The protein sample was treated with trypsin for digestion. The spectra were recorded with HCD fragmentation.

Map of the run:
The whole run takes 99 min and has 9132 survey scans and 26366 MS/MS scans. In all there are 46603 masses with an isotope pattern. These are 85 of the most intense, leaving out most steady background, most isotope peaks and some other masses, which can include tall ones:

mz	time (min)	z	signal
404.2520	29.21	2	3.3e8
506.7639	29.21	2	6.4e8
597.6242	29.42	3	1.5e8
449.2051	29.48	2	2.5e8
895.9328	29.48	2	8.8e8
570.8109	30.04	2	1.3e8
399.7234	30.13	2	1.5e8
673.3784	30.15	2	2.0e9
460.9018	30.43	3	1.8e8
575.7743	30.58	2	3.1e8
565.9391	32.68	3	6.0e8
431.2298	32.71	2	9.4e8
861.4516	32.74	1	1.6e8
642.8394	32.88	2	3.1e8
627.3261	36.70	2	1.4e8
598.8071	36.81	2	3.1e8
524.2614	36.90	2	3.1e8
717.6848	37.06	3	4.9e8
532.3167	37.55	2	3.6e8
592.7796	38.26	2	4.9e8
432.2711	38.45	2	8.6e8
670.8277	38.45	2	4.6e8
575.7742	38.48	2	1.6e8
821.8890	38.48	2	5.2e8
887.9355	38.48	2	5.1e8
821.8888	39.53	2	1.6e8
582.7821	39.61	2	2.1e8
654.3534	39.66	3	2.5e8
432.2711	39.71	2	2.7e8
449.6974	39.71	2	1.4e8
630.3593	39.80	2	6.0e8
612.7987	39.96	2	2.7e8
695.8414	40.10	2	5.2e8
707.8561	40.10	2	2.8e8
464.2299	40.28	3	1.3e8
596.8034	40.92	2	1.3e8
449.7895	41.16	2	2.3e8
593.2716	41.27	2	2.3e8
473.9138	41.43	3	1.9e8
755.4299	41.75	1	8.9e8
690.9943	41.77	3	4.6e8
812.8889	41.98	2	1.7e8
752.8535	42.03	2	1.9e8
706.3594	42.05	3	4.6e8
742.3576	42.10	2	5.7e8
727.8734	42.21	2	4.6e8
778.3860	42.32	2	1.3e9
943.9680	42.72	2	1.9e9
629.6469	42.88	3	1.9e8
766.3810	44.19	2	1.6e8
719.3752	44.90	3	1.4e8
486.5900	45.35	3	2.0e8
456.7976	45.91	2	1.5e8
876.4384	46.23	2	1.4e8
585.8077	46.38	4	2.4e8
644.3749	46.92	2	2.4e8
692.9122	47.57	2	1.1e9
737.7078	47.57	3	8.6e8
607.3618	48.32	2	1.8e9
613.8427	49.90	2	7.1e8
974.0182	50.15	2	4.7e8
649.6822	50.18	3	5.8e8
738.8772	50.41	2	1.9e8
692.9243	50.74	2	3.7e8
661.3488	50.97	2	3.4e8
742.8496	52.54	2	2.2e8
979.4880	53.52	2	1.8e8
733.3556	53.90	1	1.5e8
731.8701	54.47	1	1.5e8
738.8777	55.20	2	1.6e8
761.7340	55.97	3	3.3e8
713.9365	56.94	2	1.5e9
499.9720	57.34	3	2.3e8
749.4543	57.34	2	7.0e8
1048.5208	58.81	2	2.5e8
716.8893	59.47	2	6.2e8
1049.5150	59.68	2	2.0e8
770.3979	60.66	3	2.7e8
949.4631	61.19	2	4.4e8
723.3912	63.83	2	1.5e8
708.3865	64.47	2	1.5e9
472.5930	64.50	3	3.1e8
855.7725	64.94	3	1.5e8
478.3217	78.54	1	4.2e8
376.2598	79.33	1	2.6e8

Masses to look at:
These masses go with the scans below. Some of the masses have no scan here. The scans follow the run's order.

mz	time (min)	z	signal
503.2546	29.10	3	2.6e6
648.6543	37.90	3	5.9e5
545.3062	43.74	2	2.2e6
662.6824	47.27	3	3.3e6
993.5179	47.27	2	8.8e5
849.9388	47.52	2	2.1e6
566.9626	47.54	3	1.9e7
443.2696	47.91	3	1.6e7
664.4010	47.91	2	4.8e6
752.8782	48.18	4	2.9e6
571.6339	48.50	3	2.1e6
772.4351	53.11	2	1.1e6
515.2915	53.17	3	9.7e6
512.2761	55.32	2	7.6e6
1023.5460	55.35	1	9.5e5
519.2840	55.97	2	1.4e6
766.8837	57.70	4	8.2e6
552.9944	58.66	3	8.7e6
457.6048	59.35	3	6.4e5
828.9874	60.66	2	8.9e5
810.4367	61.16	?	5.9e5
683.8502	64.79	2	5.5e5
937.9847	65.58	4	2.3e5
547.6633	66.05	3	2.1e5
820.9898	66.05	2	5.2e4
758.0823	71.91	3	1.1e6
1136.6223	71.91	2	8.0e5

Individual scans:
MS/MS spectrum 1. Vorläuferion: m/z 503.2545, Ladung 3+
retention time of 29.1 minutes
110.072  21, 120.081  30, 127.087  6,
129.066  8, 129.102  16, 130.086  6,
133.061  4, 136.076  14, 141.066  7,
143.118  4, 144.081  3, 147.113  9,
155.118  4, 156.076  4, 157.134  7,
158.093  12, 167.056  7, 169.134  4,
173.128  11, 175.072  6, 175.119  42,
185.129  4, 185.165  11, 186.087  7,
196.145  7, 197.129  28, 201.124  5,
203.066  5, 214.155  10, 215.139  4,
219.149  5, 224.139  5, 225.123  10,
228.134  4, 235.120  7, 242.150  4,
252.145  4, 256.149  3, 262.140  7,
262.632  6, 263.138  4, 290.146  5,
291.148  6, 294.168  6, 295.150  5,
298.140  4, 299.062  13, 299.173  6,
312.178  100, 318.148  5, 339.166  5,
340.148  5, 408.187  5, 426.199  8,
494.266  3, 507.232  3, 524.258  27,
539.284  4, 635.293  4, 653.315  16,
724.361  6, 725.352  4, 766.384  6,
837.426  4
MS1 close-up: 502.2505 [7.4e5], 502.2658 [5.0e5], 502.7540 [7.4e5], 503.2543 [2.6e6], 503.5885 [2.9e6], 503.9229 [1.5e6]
Ion assignments: y(2) 312.178; y(1) 175.119; y(4) 524.258; immonium H 110.072; y(1)-NH3 158.093; internal SI-CO 173.128; b(2)-NH3 225.123; a(2) 214.155; b(4)-H2O 426.199; internal NA 186.087; internal AL-CO 157.134; y(2)-H2O 294.168; internal DS-CO 175.072; internal INA 299.173; y(4) 2+ 262.632; y(6) 766.384; b(7)-H2O 724.361; internal SI 201.124; internal DS 203.066; y(5)-H2O 2+ 318.148; b(2)-H2O 224.139; y(2)-NH3 295.150; b(3)-H2O 339.166; b(3)-NH3 340.148; b(7)-NH3 725.352; internal IN 228.134; b(2) 242.150; y(5)-H2O 635.293; b(5)-H2O 539.284; y(7) 837.426; internal AL 185.129; y(4)-NH3 507.232
Plausible peptides: {"QLDSINALEPDHR": 0.99}

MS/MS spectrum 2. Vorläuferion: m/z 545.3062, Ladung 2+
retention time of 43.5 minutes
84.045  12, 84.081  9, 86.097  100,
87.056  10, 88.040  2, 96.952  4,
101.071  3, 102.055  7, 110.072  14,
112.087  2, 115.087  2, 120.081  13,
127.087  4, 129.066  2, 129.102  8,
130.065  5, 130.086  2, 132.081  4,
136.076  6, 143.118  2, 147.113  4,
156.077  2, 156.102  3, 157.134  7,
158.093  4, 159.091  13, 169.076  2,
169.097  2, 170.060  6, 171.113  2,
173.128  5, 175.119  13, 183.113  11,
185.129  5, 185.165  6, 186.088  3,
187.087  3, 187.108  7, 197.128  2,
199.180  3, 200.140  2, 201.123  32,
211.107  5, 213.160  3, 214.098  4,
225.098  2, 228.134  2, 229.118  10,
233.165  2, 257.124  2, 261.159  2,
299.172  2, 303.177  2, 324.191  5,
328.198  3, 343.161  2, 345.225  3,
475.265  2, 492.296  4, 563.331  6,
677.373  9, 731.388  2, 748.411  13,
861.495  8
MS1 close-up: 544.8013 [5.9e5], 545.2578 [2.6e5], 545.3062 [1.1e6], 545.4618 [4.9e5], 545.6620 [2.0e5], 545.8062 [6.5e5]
Ion assignments: immonium L/I 86.097; a(2) 201.123; y(1) 175.119; y(7) 748.411; immonium F 120.081; immonium E-H2O 84.045; b(2) 229.118; immonium N 87.056; y(6) 677.373; y(8) 861.495; internal LA-CO 157.134; a(1) 102.055; y(5) 563.331; internal VL-CO 185.165; b(2)-H2O 211.107; internal LA 185.129; b(3)-H2O 324.191; y(1)-NH3 158.093; y(4) 492.296; internal AN 186.088; y(3)-NH3 328.198; internal VL 213.160; y(3) 345.225; internal GL-CO 143.118; internal ANA 257.124; immonium R-NH3 112.087; internal LAN 299.172; internal GL 171.113; y(4)-NH3 475.265; y(7)-NH3 731.388
Plausible peptides: {"EVLANAFGLR": 0.99}

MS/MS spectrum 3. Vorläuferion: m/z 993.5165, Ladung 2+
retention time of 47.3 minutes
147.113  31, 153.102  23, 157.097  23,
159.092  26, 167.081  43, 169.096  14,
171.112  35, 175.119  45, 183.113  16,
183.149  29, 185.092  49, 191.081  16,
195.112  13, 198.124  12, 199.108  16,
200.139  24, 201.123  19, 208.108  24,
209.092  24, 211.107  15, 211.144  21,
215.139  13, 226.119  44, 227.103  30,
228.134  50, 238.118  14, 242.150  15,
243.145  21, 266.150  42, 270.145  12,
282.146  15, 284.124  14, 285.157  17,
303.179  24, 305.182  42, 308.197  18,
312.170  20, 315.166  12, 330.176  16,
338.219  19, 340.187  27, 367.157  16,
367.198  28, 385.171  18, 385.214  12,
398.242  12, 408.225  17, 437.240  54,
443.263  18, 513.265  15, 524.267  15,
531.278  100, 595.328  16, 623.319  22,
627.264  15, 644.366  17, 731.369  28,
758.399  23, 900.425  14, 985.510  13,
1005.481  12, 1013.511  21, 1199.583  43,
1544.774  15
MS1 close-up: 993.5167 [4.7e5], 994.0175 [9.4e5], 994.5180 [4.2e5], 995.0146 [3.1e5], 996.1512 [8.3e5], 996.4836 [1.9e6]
Ion assignments: y(5) 531.278; internal PPLE 437.240; b(2)-NH3 226.119; y(3) 305.182; y(1) 147.113; internal PLE 340.187; immonium W 159.092; y(7) 758.399; internal PPLEW 623.319; b(2) 243.145; b(3)-H2O 338.219; b(4) 443.263; internal PEGT 385.171; internal PPL 308.197; y(6) 644.366; internal SPP 282.146; y(5)-H2O 513.265; internal PEG 284.124; internal NIS 315.166
Plausible peptides: {"KNISPPLEWYNLPEGTK": 0.90}

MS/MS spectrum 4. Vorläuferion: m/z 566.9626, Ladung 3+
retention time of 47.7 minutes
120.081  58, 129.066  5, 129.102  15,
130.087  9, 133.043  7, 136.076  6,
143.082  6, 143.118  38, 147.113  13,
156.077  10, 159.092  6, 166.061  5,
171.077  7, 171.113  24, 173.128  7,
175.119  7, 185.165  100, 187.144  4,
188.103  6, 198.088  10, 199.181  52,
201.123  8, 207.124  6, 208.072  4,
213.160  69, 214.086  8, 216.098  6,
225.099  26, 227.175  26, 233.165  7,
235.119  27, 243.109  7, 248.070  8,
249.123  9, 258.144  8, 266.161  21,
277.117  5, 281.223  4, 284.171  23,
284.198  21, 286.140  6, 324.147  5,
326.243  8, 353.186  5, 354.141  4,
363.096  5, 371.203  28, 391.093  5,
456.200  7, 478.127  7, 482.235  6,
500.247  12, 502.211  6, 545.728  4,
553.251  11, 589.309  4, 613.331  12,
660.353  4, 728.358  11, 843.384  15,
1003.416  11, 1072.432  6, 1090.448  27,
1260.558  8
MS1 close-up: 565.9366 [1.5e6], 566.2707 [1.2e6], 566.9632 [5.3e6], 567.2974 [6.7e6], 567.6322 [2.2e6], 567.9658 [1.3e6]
Ion assignments: a(2) 185.165; b(2) 213.160; internal LL-CO 199.181; internal LG-CO 143.118; y(3) 371.203; y(9) 1090.448; internal LL 227.175; internal SH 225.099; internal LG 171.113; y(2) 284.171; y(2)-H2O 266.161; internal LLG 284.198; y(1)-H2O 129.102; y(7) 843.384; y(1) 147.113; y(5) 613.331; y(4) 500.247; y(6) 728.358; y(8) 1003.416; y(1)-NH3 130.087; internal LS 201.123; internal GLS 258.144; b(3) 326.243; internal SC[+57.0215] 248.070; y(11) 1260.558; immonium C(cam) 133.043; internal SC[+57.0215]DD 478.127; internal LS-CO 173.128; y(9)-H2O 1072.432; y(4)-H2O 482.235; y(8) 2+ 502.211; internal C[+57.0215]DD 391.093; internal SC[+57.0215]D 363.096; internal ESH 354.141; y(9) 2+ 545.728
Plausible peptides: {"VLLLGLSC[+57.0215]DDLESHK": 0.99}

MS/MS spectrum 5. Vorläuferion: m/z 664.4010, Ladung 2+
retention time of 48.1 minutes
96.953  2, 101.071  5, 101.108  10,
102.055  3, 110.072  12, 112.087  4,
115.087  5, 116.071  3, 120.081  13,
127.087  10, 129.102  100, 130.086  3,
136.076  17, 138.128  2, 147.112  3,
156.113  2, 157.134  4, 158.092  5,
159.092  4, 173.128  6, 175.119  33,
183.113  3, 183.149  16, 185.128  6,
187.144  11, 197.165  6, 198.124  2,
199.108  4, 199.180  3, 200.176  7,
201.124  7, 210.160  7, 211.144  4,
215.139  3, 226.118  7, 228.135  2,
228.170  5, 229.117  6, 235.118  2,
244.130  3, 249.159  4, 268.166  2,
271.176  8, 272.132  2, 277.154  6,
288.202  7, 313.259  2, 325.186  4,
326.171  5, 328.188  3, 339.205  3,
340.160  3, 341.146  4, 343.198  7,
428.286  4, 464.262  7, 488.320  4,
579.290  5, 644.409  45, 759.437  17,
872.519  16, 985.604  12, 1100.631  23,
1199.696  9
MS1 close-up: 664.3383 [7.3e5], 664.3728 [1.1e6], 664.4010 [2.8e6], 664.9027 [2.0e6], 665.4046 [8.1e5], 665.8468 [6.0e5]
Ion assignments: y(6) 644.409; y(1) 175.119; y(10) 1100.631; y(7) 759.437; y(8) 872.519; y(9) 985.604; a(1) 101.108; y(11) 1199.696; y(2)-NH3 271.176; internal SI 201.124; b(9) 2+ 464.262; b(3) 343.198; a(2) 200.176; b(2)-H2O 210.160; internal GVS-H2O 226.118; y(2) 288.202; internal SI-CO 173.128; internal DL 229.117; y(1)-NH3 158.092; b(2) 228.170; b(3)-NH3 326.171; y(4) 488.320; b(3)-H2O 325.186; b(2)-NH3 211.144; immonium R-NH3 112.087; internal GVS 244.130; internal SI-H2O 183.113; internal VDL 328.188
Plausible peptides: {"KVDLLDGVSIIR": 0.99}

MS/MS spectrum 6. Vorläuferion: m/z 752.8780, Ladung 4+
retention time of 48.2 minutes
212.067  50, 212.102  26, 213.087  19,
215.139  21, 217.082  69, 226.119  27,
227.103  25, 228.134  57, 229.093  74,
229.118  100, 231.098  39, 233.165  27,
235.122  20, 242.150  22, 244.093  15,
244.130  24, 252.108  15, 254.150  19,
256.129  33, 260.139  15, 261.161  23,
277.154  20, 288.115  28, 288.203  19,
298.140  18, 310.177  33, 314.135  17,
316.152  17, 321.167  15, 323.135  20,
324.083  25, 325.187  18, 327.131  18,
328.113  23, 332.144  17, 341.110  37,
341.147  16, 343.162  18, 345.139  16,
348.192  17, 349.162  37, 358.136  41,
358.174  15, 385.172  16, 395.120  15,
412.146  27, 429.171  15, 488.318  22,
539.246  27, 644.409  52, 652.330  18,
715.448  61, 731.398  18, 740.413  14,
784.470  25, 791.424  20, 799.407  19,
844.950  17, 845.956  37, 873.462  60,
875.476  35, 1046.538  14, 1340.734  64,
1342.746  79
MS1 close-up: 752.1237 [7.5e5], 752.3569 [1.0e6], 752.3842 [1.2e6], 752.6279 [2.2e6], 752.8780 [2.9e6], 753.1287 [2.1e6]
Ion assignments: b(2) 229.118; y(12) 1342.746; y(7) 715.448; internal AGV 228.134; y(6) 644.409; y(15) 2+ 845.956; internal PNH 349.162; y(8) 875.476; internal GVS-H2O 226.119; internal GVS 244.130; internal AGL 242.150; y(4) 488.318; y(2) 288.203; b(3)-H2O 298.140; y(13)-H2O 2+ 731.398; internal TET 332.144; b(3) 316.152; internal TET-H2O 314.135; internal SEAG 345.139; y(13) 2+ 740.413; y(18) 2+ 1046.538
Plausible peptides: {"VESEAGLTETWNPNHPELKC[+57.0215]AGVSLIR via the M+1 peak": 0.90}

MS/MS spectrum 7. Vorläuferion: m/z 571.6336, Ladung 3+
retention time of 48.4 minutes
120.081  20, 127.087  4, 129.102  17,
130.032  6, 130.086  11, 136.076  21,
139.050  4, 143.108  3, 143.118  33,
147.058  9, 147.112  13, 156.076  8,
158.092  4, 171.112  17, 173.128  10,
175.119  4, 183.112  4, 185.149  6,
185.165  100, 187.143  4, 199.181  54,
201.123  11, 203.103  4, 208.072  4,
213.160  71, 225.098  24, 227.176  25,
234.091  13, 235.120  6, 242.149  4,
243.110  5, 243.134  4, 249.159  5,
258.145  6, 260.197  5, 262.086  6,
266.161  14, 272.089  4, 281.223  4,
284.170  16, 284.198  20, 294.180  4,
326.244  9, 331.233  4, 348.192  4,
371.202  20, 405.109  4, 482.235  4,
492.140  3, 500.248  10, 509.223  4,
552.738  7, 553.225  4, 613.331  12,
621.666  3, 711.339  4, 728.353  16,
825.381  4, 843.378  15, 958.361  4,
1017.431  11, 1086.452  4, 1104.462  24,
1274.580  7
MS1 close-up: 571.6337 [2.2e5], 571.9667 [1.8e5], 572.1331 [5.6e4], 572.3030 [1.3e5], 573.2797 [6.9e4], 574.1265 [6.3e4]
Against scan 4, this peptide measures about 14.01 Da heavier. Shared peaks include that scan's b(3), y(1), y(2), y(3), y(4), y(5), y(6) and y(7). Shifted by that mass, divided by the ion's charge: scan 4's y(8) to 1017.431, y(8) 2+ to 509.223, y(9) to 1104.462, y(9) 2+ to 552.738, y(11) to 1274.580.
Ion assignments: a(2) 185.165; b(2) 213.160; internal LL-CO 199.181; internal LG-CO 143.118; internal LL 227.176; internal SH 225.098; y(9) 1104.462; internal LLG 284.198; y(3) 371.202; internal LG 171.112; y(1)-H2O 129.102; y(6) 728.353; y(2) 284.170; y(7) 843.378; y(2)-H2O 266.161; internal SC[+71.0371]-CO 234.091; y(1) 147.112; y(5) 613.331; y(1)-NH3 130.086; y(8) 1017.431; internal LS 201.123; internal LS-CO 173.128; y(4) 500.248; b(3) 326.244; y(9) 2+ 552.738; y(11) 1274.580; internal GLS 258.145; internal SC[+71.0371] 262.086; y(9)-H2O 1086.452; y(4)-H2O 482.235; internal LE 243.134; y(6)-NH3 711.339; y(7)-H2O 825.381; y(8) 2+ 509.223; internal C[+71.0371]DD 405.109; internal LS-H2O 183.112; internal SC[+71.0371]DD 492.140
Plausible peptides: {"VLLLGLSC[+71.0371]DDLESHK": 0.90}

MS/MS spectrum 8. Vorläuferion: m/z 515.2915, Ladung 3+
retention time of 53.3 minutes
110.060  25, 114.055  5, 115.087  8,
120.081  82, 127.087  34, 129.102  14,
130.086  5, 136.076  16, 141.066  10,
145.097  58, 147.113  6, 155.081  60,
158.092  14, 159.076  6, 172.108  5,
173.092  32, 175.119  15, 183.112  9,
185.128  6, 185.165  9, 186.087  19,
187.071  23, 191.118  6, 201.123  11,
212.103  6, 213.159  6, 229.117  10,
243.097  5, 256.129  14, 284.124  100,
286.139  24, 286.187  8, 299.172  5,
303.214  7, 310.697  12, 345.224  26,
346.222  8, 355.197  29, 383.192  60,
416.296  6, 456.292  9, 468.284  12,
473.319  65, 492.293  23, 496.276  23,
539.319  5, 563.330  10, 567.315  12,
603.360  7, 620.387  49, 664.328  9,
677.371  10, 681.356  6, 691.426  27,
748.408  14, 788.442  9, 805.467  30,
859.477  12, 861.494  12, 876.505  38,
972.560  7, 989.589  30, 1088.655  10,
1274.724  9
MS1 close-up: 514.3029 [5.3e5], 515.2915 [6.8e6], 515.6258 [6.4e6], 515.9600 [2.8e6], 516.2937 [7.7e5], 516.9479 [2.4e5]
Ion assignments: internal PGE 284.124; immonium F 120.081; y(4) 473.319; b(2)-H2O 155.081; internal PGEV 383.192; a(2) 145.097; y(5) 620.387; y(8) 876.505; b(2) 173.092; y(9) 989.589; y(7) 805.467; y(6) 691.426; internal GEV 286.139; internal PGEVL 496.276; internal GE 187.071; internal AN 186.087; internal AN-CO 158.092; y(1)-H2O 129.102; internal TPG 256.129; y(5) 2+ 310.697; y(8)-NH3 859.477; internal PGEVLA 567.315; internal EV-CO 201.123; internal EV 229.117; y(10) 1088.655; internal VL-CO 185.165; y(4)-NH3 456.292; y(7)-NH3 788.442; y(12) 1274.724; y(2)-NH3 286.187; y(9)-NH3 972.560; y(5)-NH3 603.360; y(2) 303.214; y(1) 147.113; y(3) 416.296; internal GE-CO 159.076; internal VL 213.159; internal LA 185.128; y(1)-NH3 130.086; internal LAN 299.172
Plausible peptides: {"ATPGEVLANAFGLRK": 0.90, "ASPAEVLANAFGLRK": 0.10}

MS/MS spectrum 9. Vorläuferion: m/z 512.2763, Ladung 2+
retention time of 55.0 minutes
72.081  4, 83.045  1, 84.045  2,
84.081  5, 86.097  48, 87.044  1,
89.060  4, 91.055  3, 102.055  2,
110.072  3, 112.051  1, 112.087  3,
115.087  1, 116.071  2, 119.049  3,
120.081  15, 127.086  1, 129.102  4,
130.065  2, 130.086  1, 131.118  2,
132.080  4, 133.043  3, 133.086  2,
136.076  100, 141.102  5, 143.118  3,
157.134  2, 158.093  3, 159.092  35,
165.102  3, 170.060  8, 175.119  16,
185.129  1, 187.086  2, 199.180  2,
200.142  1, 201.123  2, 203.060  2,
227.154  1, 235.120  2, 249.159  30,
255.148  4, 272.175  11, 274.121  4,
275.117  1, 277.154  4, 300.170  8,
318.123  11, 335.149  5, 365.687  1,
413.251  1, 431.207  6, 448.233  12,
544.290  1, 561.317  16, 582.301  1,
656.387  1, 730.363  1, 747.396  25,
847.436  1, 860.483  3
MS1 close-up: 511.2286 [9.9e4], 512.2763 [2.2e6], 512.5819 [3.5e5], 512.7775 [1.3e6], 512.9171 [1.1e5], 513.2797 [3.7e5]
Ion assignments: immonium Y 136.076; immonium L/I 86.097; immonium W 159.092; a(2) 249.159; y(5) 747.396; y(4) 561.317; y(1) 175.119; y(3) 448.233; internal LW-CO 272.175; y(2)-NH3 318.123; internal LW 300.170; y(3)-NH3 431.207; y(2) 335.149; internal LC[+57.0215] 274.121; b(2) 277.154; y(1)-NH3 158.093; immonium C(cam) 133.043; immonium R-NH3 112.087; y(6) 860.483; y(5)-NH3 2+ 365.687; y(4)-NH3 544.290; internal LWI 413.251; y(5)-NH3 730.363
Plausible peptides: {"YLWILC[+57.0215]R": 0.99}

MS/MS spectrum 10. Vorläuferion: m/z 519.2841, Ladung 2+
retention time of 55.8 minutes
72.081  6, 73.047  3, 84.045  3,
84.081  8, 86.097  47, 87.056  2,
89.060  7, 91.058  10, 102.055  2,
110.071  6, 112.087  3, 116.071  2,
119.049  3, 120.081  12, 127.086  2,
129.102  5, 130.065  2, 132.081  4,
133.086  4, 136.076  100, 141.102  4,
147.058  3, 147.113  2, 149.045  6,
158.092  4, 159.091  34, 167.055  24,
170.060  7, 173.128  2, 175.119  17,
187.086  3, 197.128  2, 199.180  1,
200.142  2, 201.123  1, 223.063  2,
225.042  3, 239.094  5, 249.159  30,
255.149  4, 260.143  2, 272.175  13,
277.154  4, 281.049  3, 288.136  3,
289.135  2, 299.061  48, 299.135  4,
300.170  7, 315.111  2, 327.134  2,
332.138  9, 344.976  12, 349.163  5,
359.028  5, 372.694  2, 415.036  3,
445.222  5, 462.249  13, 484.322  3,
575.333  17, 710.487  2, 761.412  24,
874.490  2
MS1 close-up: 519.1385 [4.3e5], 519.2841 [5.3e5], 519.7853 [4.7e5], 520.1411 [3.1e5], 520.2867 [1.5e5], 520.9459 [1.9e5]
Compared with scan 9, this peptide measures about 14.02 Da heavier. The peaks in common include scan 9's b(2) and y(1). Moved by the same mass: that scan's y(2) to 349.163, y(3) to 462.249, y(4) to 575.333, y(5) to 761.412, y(6) to 874.490.
Ion assignments: immonium Y 136.076; immonium L/I 86.097; immonium W 159.091; a(2) 249.159; y(5) 761.412; y(1) 175.119; y(4) 575.333; y(3) 462.249; internal LW-CO 272.175; y(2)-NH3 332.138; internal LW 300.170; b(3)-H2O 445.222; y(2) 349.163; b(2) 277.154; y(1)-NH3 158.092; immonium R-NH3 112.087; internal LC[+71.0371] 288.136; internal LC[+71.0371]-CO 260.143; y(6) 874.490; y(5)-NH3 2+ 372.694
Plausible peptides: {"YLWILC[+71.0371]R": 0.90}

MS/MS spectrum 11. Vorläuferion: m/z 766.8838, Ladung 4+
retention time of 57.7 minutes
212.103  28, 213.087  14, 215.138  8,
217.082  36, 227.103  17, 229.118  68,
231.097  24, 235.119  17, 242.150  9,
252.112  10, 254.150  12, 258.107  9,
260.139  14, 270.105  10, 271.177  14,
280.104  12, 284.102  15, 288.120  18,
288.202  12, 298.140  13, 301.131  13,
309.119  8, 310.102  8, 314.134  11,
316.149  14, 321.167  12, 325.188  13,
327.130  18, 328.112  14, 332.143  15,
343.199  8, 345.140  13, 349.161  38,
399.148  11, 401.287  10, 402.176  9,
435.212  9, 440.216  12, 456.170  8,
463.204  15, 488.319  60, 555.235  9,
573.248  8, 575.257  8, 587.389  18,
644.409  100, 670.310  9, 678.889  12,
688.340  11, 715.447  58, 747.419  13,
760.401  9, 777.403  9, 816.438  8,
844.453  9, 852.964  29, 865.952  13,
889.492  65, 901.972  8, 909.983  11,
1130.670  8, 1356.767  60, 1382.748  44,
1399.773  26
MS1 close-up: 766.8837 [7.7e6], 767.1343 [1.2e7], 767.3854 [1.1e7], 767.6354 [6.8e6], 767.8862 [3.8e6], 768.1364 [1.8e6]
Ion assignments: y(6) 644.409; b(2) 229.118; y(4) 488.319; y(7) 715.447; y(12)-NH3 1382.748; internal PNH 349.161; y(12) 1399.773; internal SEA 288.120; y(5) 587.389; internal TET 332.143; internal NPNH 463.204; y(2)-NH3 271.177; b(3) 316.149; internal SEAG 345.140; y(15)-NH3 2+ 865.952; b(3)-H2O 298.140; y(2) 288.202; internal PNHPEL 688.340; internal TET-H2O 314.134; y(3) 401.287; b(6)-H2O 555.235; internal AGL 242.150; internal TWN 402.176; internal EAG 258.107; y(13)-NH3 2+ 760.401; internal AGLT 343.199; internal PNHPE 575.257; b(6) 573.248
Plausible peptides: {"VESEAGLTETWNPNHPELK[+57.0215]C[+57.0215]AGVSLIR": 0.30, "VESEAGLTETWNPNHPE[+57.0215]LKC[+57.0215]AGVSLIR": 0.05}

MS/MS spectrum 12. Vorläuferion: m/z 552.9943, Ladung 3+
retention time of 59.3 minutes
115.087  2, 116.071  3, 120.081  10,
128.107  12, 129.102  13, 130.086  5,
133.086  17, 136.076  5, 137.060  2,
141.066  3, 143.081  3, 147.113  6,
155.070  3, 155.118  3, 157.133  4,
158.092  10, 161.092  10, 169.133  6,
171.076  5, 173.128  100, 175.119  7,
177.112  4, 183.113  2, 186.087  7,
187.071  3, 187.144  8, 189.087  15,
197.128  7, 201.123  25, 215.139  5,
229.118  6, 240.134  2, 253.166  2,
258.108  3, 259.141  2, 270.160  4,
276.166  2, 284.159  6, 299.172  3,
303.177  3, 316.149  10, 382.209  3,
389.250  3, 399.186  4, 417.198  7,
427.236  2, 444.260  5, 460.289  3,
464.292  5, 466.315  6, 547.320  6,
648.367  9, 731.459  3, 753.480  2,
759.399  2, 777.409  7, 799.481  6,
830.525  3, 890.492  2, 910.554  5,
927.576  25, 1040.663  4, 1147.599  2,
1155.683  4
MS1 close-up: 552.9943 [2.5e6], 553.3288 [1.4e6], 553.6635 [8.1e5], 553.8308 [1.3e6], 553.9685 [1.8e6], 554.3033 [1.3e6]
Ion assignments: a(2) 173.128; y(7) 927.576; b(2) 201.123; internal TS 189.087; y(1)-H2O 129.102; internal SLD 316.149; internal TS-CO 161.092; internal TSLD 417.198; internal PV 197.128; internal PV-CO 169.133; internal LD 229.118; b(3)-H2O 284.159; internal PVLR 466.315; prec-NH3 3+ 547.320; y(1) 147.113; y(3)-H2O 444.260; internal TS-H2O 171.076; y(7) 2+ 464.292; y(1)-NH3 130.086; y(7)-NH3 910.554; y(8) 1040.663; y(9) 1155.683; y(5) 731.459; y(6) 830.525; b(2)-H2O 183.113
Plausible peptides: {"TVTSLDLPVLRW[+15.9949]LK": 0.70}

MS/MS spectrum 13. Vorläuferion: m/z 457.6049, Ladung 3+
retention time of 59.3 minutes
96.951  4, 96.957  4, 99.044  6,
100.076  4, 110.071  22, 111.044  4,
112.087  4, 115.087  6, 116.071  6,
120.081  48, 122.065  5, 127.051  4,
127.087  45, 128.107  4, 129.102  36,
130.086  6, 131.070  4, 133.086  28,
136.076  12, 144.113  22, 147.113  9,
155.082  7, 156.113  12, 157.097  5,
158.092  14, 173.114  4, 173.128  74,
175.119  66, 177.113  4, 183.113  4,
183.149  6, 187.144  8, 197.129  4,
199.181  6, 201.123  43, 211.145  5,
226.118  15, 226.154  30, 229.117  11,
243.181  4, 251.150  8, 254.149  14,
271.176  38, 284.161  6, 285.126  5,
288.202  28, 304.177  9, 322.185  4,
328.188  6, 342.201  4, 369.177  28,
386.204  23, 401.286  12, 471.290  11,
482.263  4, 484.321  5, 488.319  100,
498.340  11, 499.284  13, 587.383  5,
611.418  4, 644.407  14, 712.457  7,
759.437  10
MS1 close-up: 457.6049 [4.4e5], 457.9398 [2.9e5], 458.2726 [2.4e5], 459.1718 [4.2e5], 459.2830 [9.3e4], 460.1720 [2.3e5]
Relative to scan 5, this peptide measures about 43.01 Da heavier. The peaks in common include that scan's y(1), y(2), y(4), y(6) and y(7). Shifted by that mass: scan 5's b(2) to 271.176, b(3) to 386.204.
Ion assignments: y(4) 488.319; internal SI-CO 173.128; y(1) 175.119; b(2)-H2O 2+ 127.087; internal SI 201.123; b(2) 271.176; internal GV-CO 129.102; y(2) 288.202; b(3)-NH3 369.177; b(3) 386.204; a(1) 144.113; y(1)-NH3 158.092; y(6) 644.407; b(2)-NH3 254.149; b(4) 499.284; y(3) 401.286; internal DL 229.117; y(4)-NH3 471.290; y(7) 759.437; internal VDL 328.188; y(5) 587.383; internal GV 157.097; internal SI-H2O 183.113; immonium R-NH3 112.087; internal DLL 342.201; b(4)-NH3 482.263; a(2) 243.181
Plausible peptides: {"K[+43.0058]VDLLDGVSIIR": 0.60, "[+43.0058]-KVDLLDGVSIIR": 0.25}

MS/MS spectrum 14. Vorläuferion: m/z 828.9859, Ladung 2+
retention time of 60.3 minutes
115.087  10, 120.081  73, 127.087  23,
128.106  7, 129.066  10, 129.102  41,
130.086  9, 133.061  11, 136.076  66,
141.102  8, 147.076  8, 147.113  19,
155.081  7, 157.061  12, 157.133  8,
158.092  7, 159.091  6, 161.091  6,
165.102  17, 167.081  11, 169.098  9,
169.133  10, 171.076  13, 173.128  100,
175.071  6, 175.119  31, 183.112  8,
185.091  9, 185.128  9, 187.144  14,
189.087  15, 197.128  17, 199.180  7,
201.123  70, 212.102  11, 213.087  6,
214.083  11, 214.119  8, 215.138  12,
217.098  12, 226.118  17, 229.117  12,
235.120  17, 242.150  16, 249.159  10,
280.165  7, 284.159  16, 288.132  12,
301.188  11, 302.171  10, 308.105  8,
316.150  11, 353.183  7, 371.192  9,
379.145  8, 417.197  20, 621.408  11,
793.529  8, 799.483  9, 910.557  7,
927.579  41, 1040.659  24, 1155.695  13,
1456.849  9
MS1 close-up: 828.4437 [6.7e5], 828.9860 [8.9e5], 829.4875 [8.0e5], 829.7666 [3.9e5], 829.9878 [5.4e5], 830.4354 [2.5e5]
Ion assignments: a(2) 173.128; b(2) 201.123; y(7) 927.579; y(1)-H2O 129.102; y(8) 1040.659; internal TSLD 417.197; y(1) 147.113; b(3)-H2O 284.159; y(9) 1155.695; internal SLD 316.150; b(3) 302.171; y(1)-NH3 130.086; y(12) 1456.849; b(4)-H2O 371.192; b(2)-H2O 183.112; y(7)-NH3 910.557; immonium W 159.091
Plausible peptides: {"TVTSLDLPVLRW[+15.9949]LK": 0.30, "TVTSLDLP[+15.9949]VLRWLK": 0.05}

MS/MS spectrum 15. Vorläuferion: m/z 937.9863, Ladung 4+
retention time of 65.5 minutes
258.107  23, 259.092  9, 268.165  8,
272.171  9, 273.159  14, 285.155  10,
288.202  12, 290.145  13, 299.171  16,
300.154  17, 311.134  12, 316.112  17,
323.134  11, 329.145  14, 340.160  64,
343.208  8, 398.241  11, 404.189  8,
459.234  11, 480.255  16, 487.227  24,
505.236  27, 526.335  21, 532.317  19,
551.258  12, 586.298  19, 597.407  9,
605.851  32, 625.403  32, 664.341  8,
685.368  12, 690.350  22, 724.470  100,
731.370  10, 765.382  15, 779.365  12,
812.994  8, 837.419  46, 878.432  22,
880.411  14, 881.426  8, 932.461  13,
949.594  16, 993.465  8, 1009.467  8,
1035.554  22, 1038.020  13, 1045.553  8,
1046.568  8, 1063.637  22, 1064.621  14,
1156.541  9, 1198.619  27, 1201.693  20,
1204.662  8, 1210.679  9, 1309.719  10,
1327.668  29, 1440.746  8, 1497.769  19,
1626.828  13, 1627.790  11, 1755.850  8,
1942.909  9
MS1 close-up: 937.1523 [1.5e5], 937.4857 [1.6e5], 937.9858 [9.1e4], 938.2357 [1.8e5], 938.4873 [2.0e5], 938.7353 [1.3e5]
Ion assignments: b(7) 724.470; internal PQN 340.160; y(6) 837.419; b(11) 2+ 605.851; b(6) 625.403; y(10) 1327.668; y(9) 1198.619; y(4) 505.236; y(4)-H2O 487.227; internal EQ 258.107; y(5) 690.350; y(8) 1035.554; y(14) 2+ 878.432; b(10) 1063.637; b(5) 526.335; y(12) 1497.769; internal PQNFV 586.298; b(10) 2+ 532.317; internal GEE 316.112; internal VAE 300.154; b(9) 949.594; internal GQL 299.171; internal AEQ 329.145; y(2) 290.145; y(13) 1626.828; internal AEQ-H2O 311.134; internal PQNFVV 685.368; internal GQLV 398.241; a(6) 597.407; b(11) 1210.679; internal EE 259.092; y(11) 1440.746; y(14) 1755.850; y(3) 404.189; y(10) 2+ 664.341
Plausible peptides: {"KGQLVVVPQNFVVAEQAGEEEGLEYVVFK[+57.0215]TNDR": 0.90}

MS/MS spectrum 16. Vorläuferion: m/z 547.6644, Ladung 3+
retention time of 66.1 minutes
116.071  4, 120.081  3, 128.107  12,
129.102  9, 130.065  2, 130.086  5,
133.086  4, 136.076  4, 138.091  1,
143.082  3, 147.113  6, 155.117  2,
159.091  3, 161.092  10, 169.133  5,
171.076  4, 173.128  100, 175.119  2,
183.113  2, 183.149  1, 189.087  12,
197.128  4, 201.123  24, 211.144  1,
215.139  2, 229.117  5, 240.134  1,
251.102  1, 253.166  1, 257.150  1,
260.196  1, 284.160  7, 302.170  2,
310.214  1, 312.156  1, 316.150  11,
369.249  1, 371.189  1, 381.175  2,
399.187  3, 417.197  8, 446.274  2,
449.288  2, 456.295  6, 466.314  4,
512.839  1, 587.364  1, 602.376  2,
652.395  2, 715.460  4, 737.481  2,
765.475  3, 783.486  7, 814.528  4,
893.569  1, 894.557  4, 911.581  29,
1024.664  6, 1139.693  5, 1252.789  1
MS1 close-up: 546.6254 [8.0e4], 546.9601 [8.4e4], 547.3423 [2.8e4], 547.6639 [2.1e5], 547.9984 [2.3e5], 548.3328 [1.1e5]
Ion assignments: a(2) 173.128; y(7) 911.581; b(2) 201.123; internal TS 189.087; internal SLD 316.150; internal TS-CO 161.092; y(1)-H2O 129.102; internal TSLD 417.197; b(3)-H2O 284.160; y(8) 1024.664; y(7) 2+ 456.295; y(1) 147.113; internal LD 229.117; internal PV-CO 169.133; y(1)-NH3 130.086; y(9) 1139.693; internal PVLR 466.314; y(5) 715.460; internal PV 197.128; internal TS-H2O 171.076; y(6) 814.528; y(7)-NH3 894.557; immonium W 159.091; internal PVLRWL 765.475; y(3) 446.274; b(3) 302.170; y(4) 602.376; internal PVLRW 652.395; b(2)-H2O 183.113; y(2) 260.196; internal LP 211.144; internal LPV 310.214; b(4)-H2O 371.189; y(8) 2+ 512.839; internal LP-CO 183.149
Plausible peptides: {"TVTSLDLPVLRWLK": 0.99}

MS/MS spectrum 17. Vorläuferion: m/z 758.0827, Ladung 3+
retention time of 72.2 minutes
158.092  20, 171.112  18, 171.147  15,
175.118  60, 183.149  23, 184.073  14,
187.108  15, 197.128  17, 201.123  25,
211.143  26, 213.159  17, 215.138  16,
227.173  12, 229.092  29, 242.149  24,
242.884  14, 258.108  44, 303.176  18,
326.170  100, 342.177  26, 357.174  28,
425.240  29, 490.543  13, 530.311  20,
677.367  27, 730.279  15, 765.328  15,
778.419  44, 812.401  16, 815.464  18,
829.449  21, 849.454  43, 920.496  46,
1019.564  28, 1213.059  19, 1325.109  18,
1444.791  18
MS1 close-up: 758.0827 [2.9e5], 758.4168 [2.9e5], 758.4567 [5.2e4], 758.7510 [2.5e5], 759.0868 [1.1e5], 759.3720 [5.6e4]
Ion assignments: internal PLD 326.170; y(1) 175.118; y(8) 920.496; b(3)-H2O 258.108; y(6) 778.419; y(7) 849.454; internal NN 229.092; y(7) 2+ 425.240; y(9) 1019.564; b(4)-H2O 357.174; y(5) 677.367; internal INN 342.177; internal LP 211.143; internal LQ 242.149; internal LP-CO 183.149; b(8) 829.449; y(4) 530.311; y(1)-NH3 158.092; y(2) 303.176; internal VA 171.112; internal VI 213.159; b(8)-NH3 812.401; internal SV 187.108
Plausible peptides: {"TSSVINNLPLDVVAATFNLQR": 0.90}

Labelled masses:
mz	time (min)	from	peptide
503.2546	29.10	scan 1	QLDSINALEPDHR
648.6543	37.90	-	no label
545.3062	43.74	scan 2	EVLANAFGLR
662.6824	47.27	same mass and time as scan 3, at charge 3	KNISPPLEWYNLPEGTK
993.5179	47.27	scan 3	KNISPPLEWYNLPEGTK
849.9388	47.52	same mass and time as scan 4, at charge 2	VLLLGLSC[+57.0215]DDLESHK
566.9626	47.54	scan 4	VLLLGLSC[+57.0215]DDLESHK
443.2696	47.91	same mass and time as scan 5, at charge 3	KVDLLDGVSIIR
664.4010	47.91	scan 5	KVDLLDGVSIIR
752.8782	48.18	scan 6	VESEAGLTETWNPNHPELKC[+57.0215]AGVSLIR via the M+1 peak
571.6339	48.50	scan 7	VLLLGLSC[+71.0371]DDLESHK
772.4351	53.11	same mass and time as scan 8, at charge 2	ATPGEVLANAFGLRK
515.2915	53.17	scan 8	ATPGEVLANAFGLRK
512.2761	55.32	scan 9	YLWILC[+57.0215]R
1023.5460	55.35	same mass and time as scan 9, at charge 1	YLWILC[+57.0215]R
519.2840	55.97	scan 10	YLWILC[+71.0371]R
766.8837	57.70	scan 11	VESEAGLTETWNPNHPELK[+57.0215]C[+57.0215]AGVSLIR (only a guess)
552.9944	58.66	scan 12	TVTSLDLPVLRW[+15.9949]LK (uncertain)
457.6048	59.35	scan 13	K[+43.0058]VDLLDGVSIIR (site uncertain)
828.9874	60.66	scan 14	TVTSLDLPVLRW[+15.9949]LK (only a guess)
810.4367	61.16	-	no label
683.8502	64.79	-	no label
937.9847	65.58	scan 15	KGQLVVVPQNFVVAEQAGEEEGLEYVVFK[+57.0215]TNDR
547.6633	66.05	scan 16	TVTSLDLPVLRWLK
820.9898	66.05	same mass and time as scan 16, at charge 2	TVTSLDLPVLRWLK
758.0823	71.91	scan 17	TSSVINNLPLDVVAATFNLQR
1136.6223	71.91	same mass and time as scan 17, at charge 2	TSSVINNLPLDVVAATFNLQR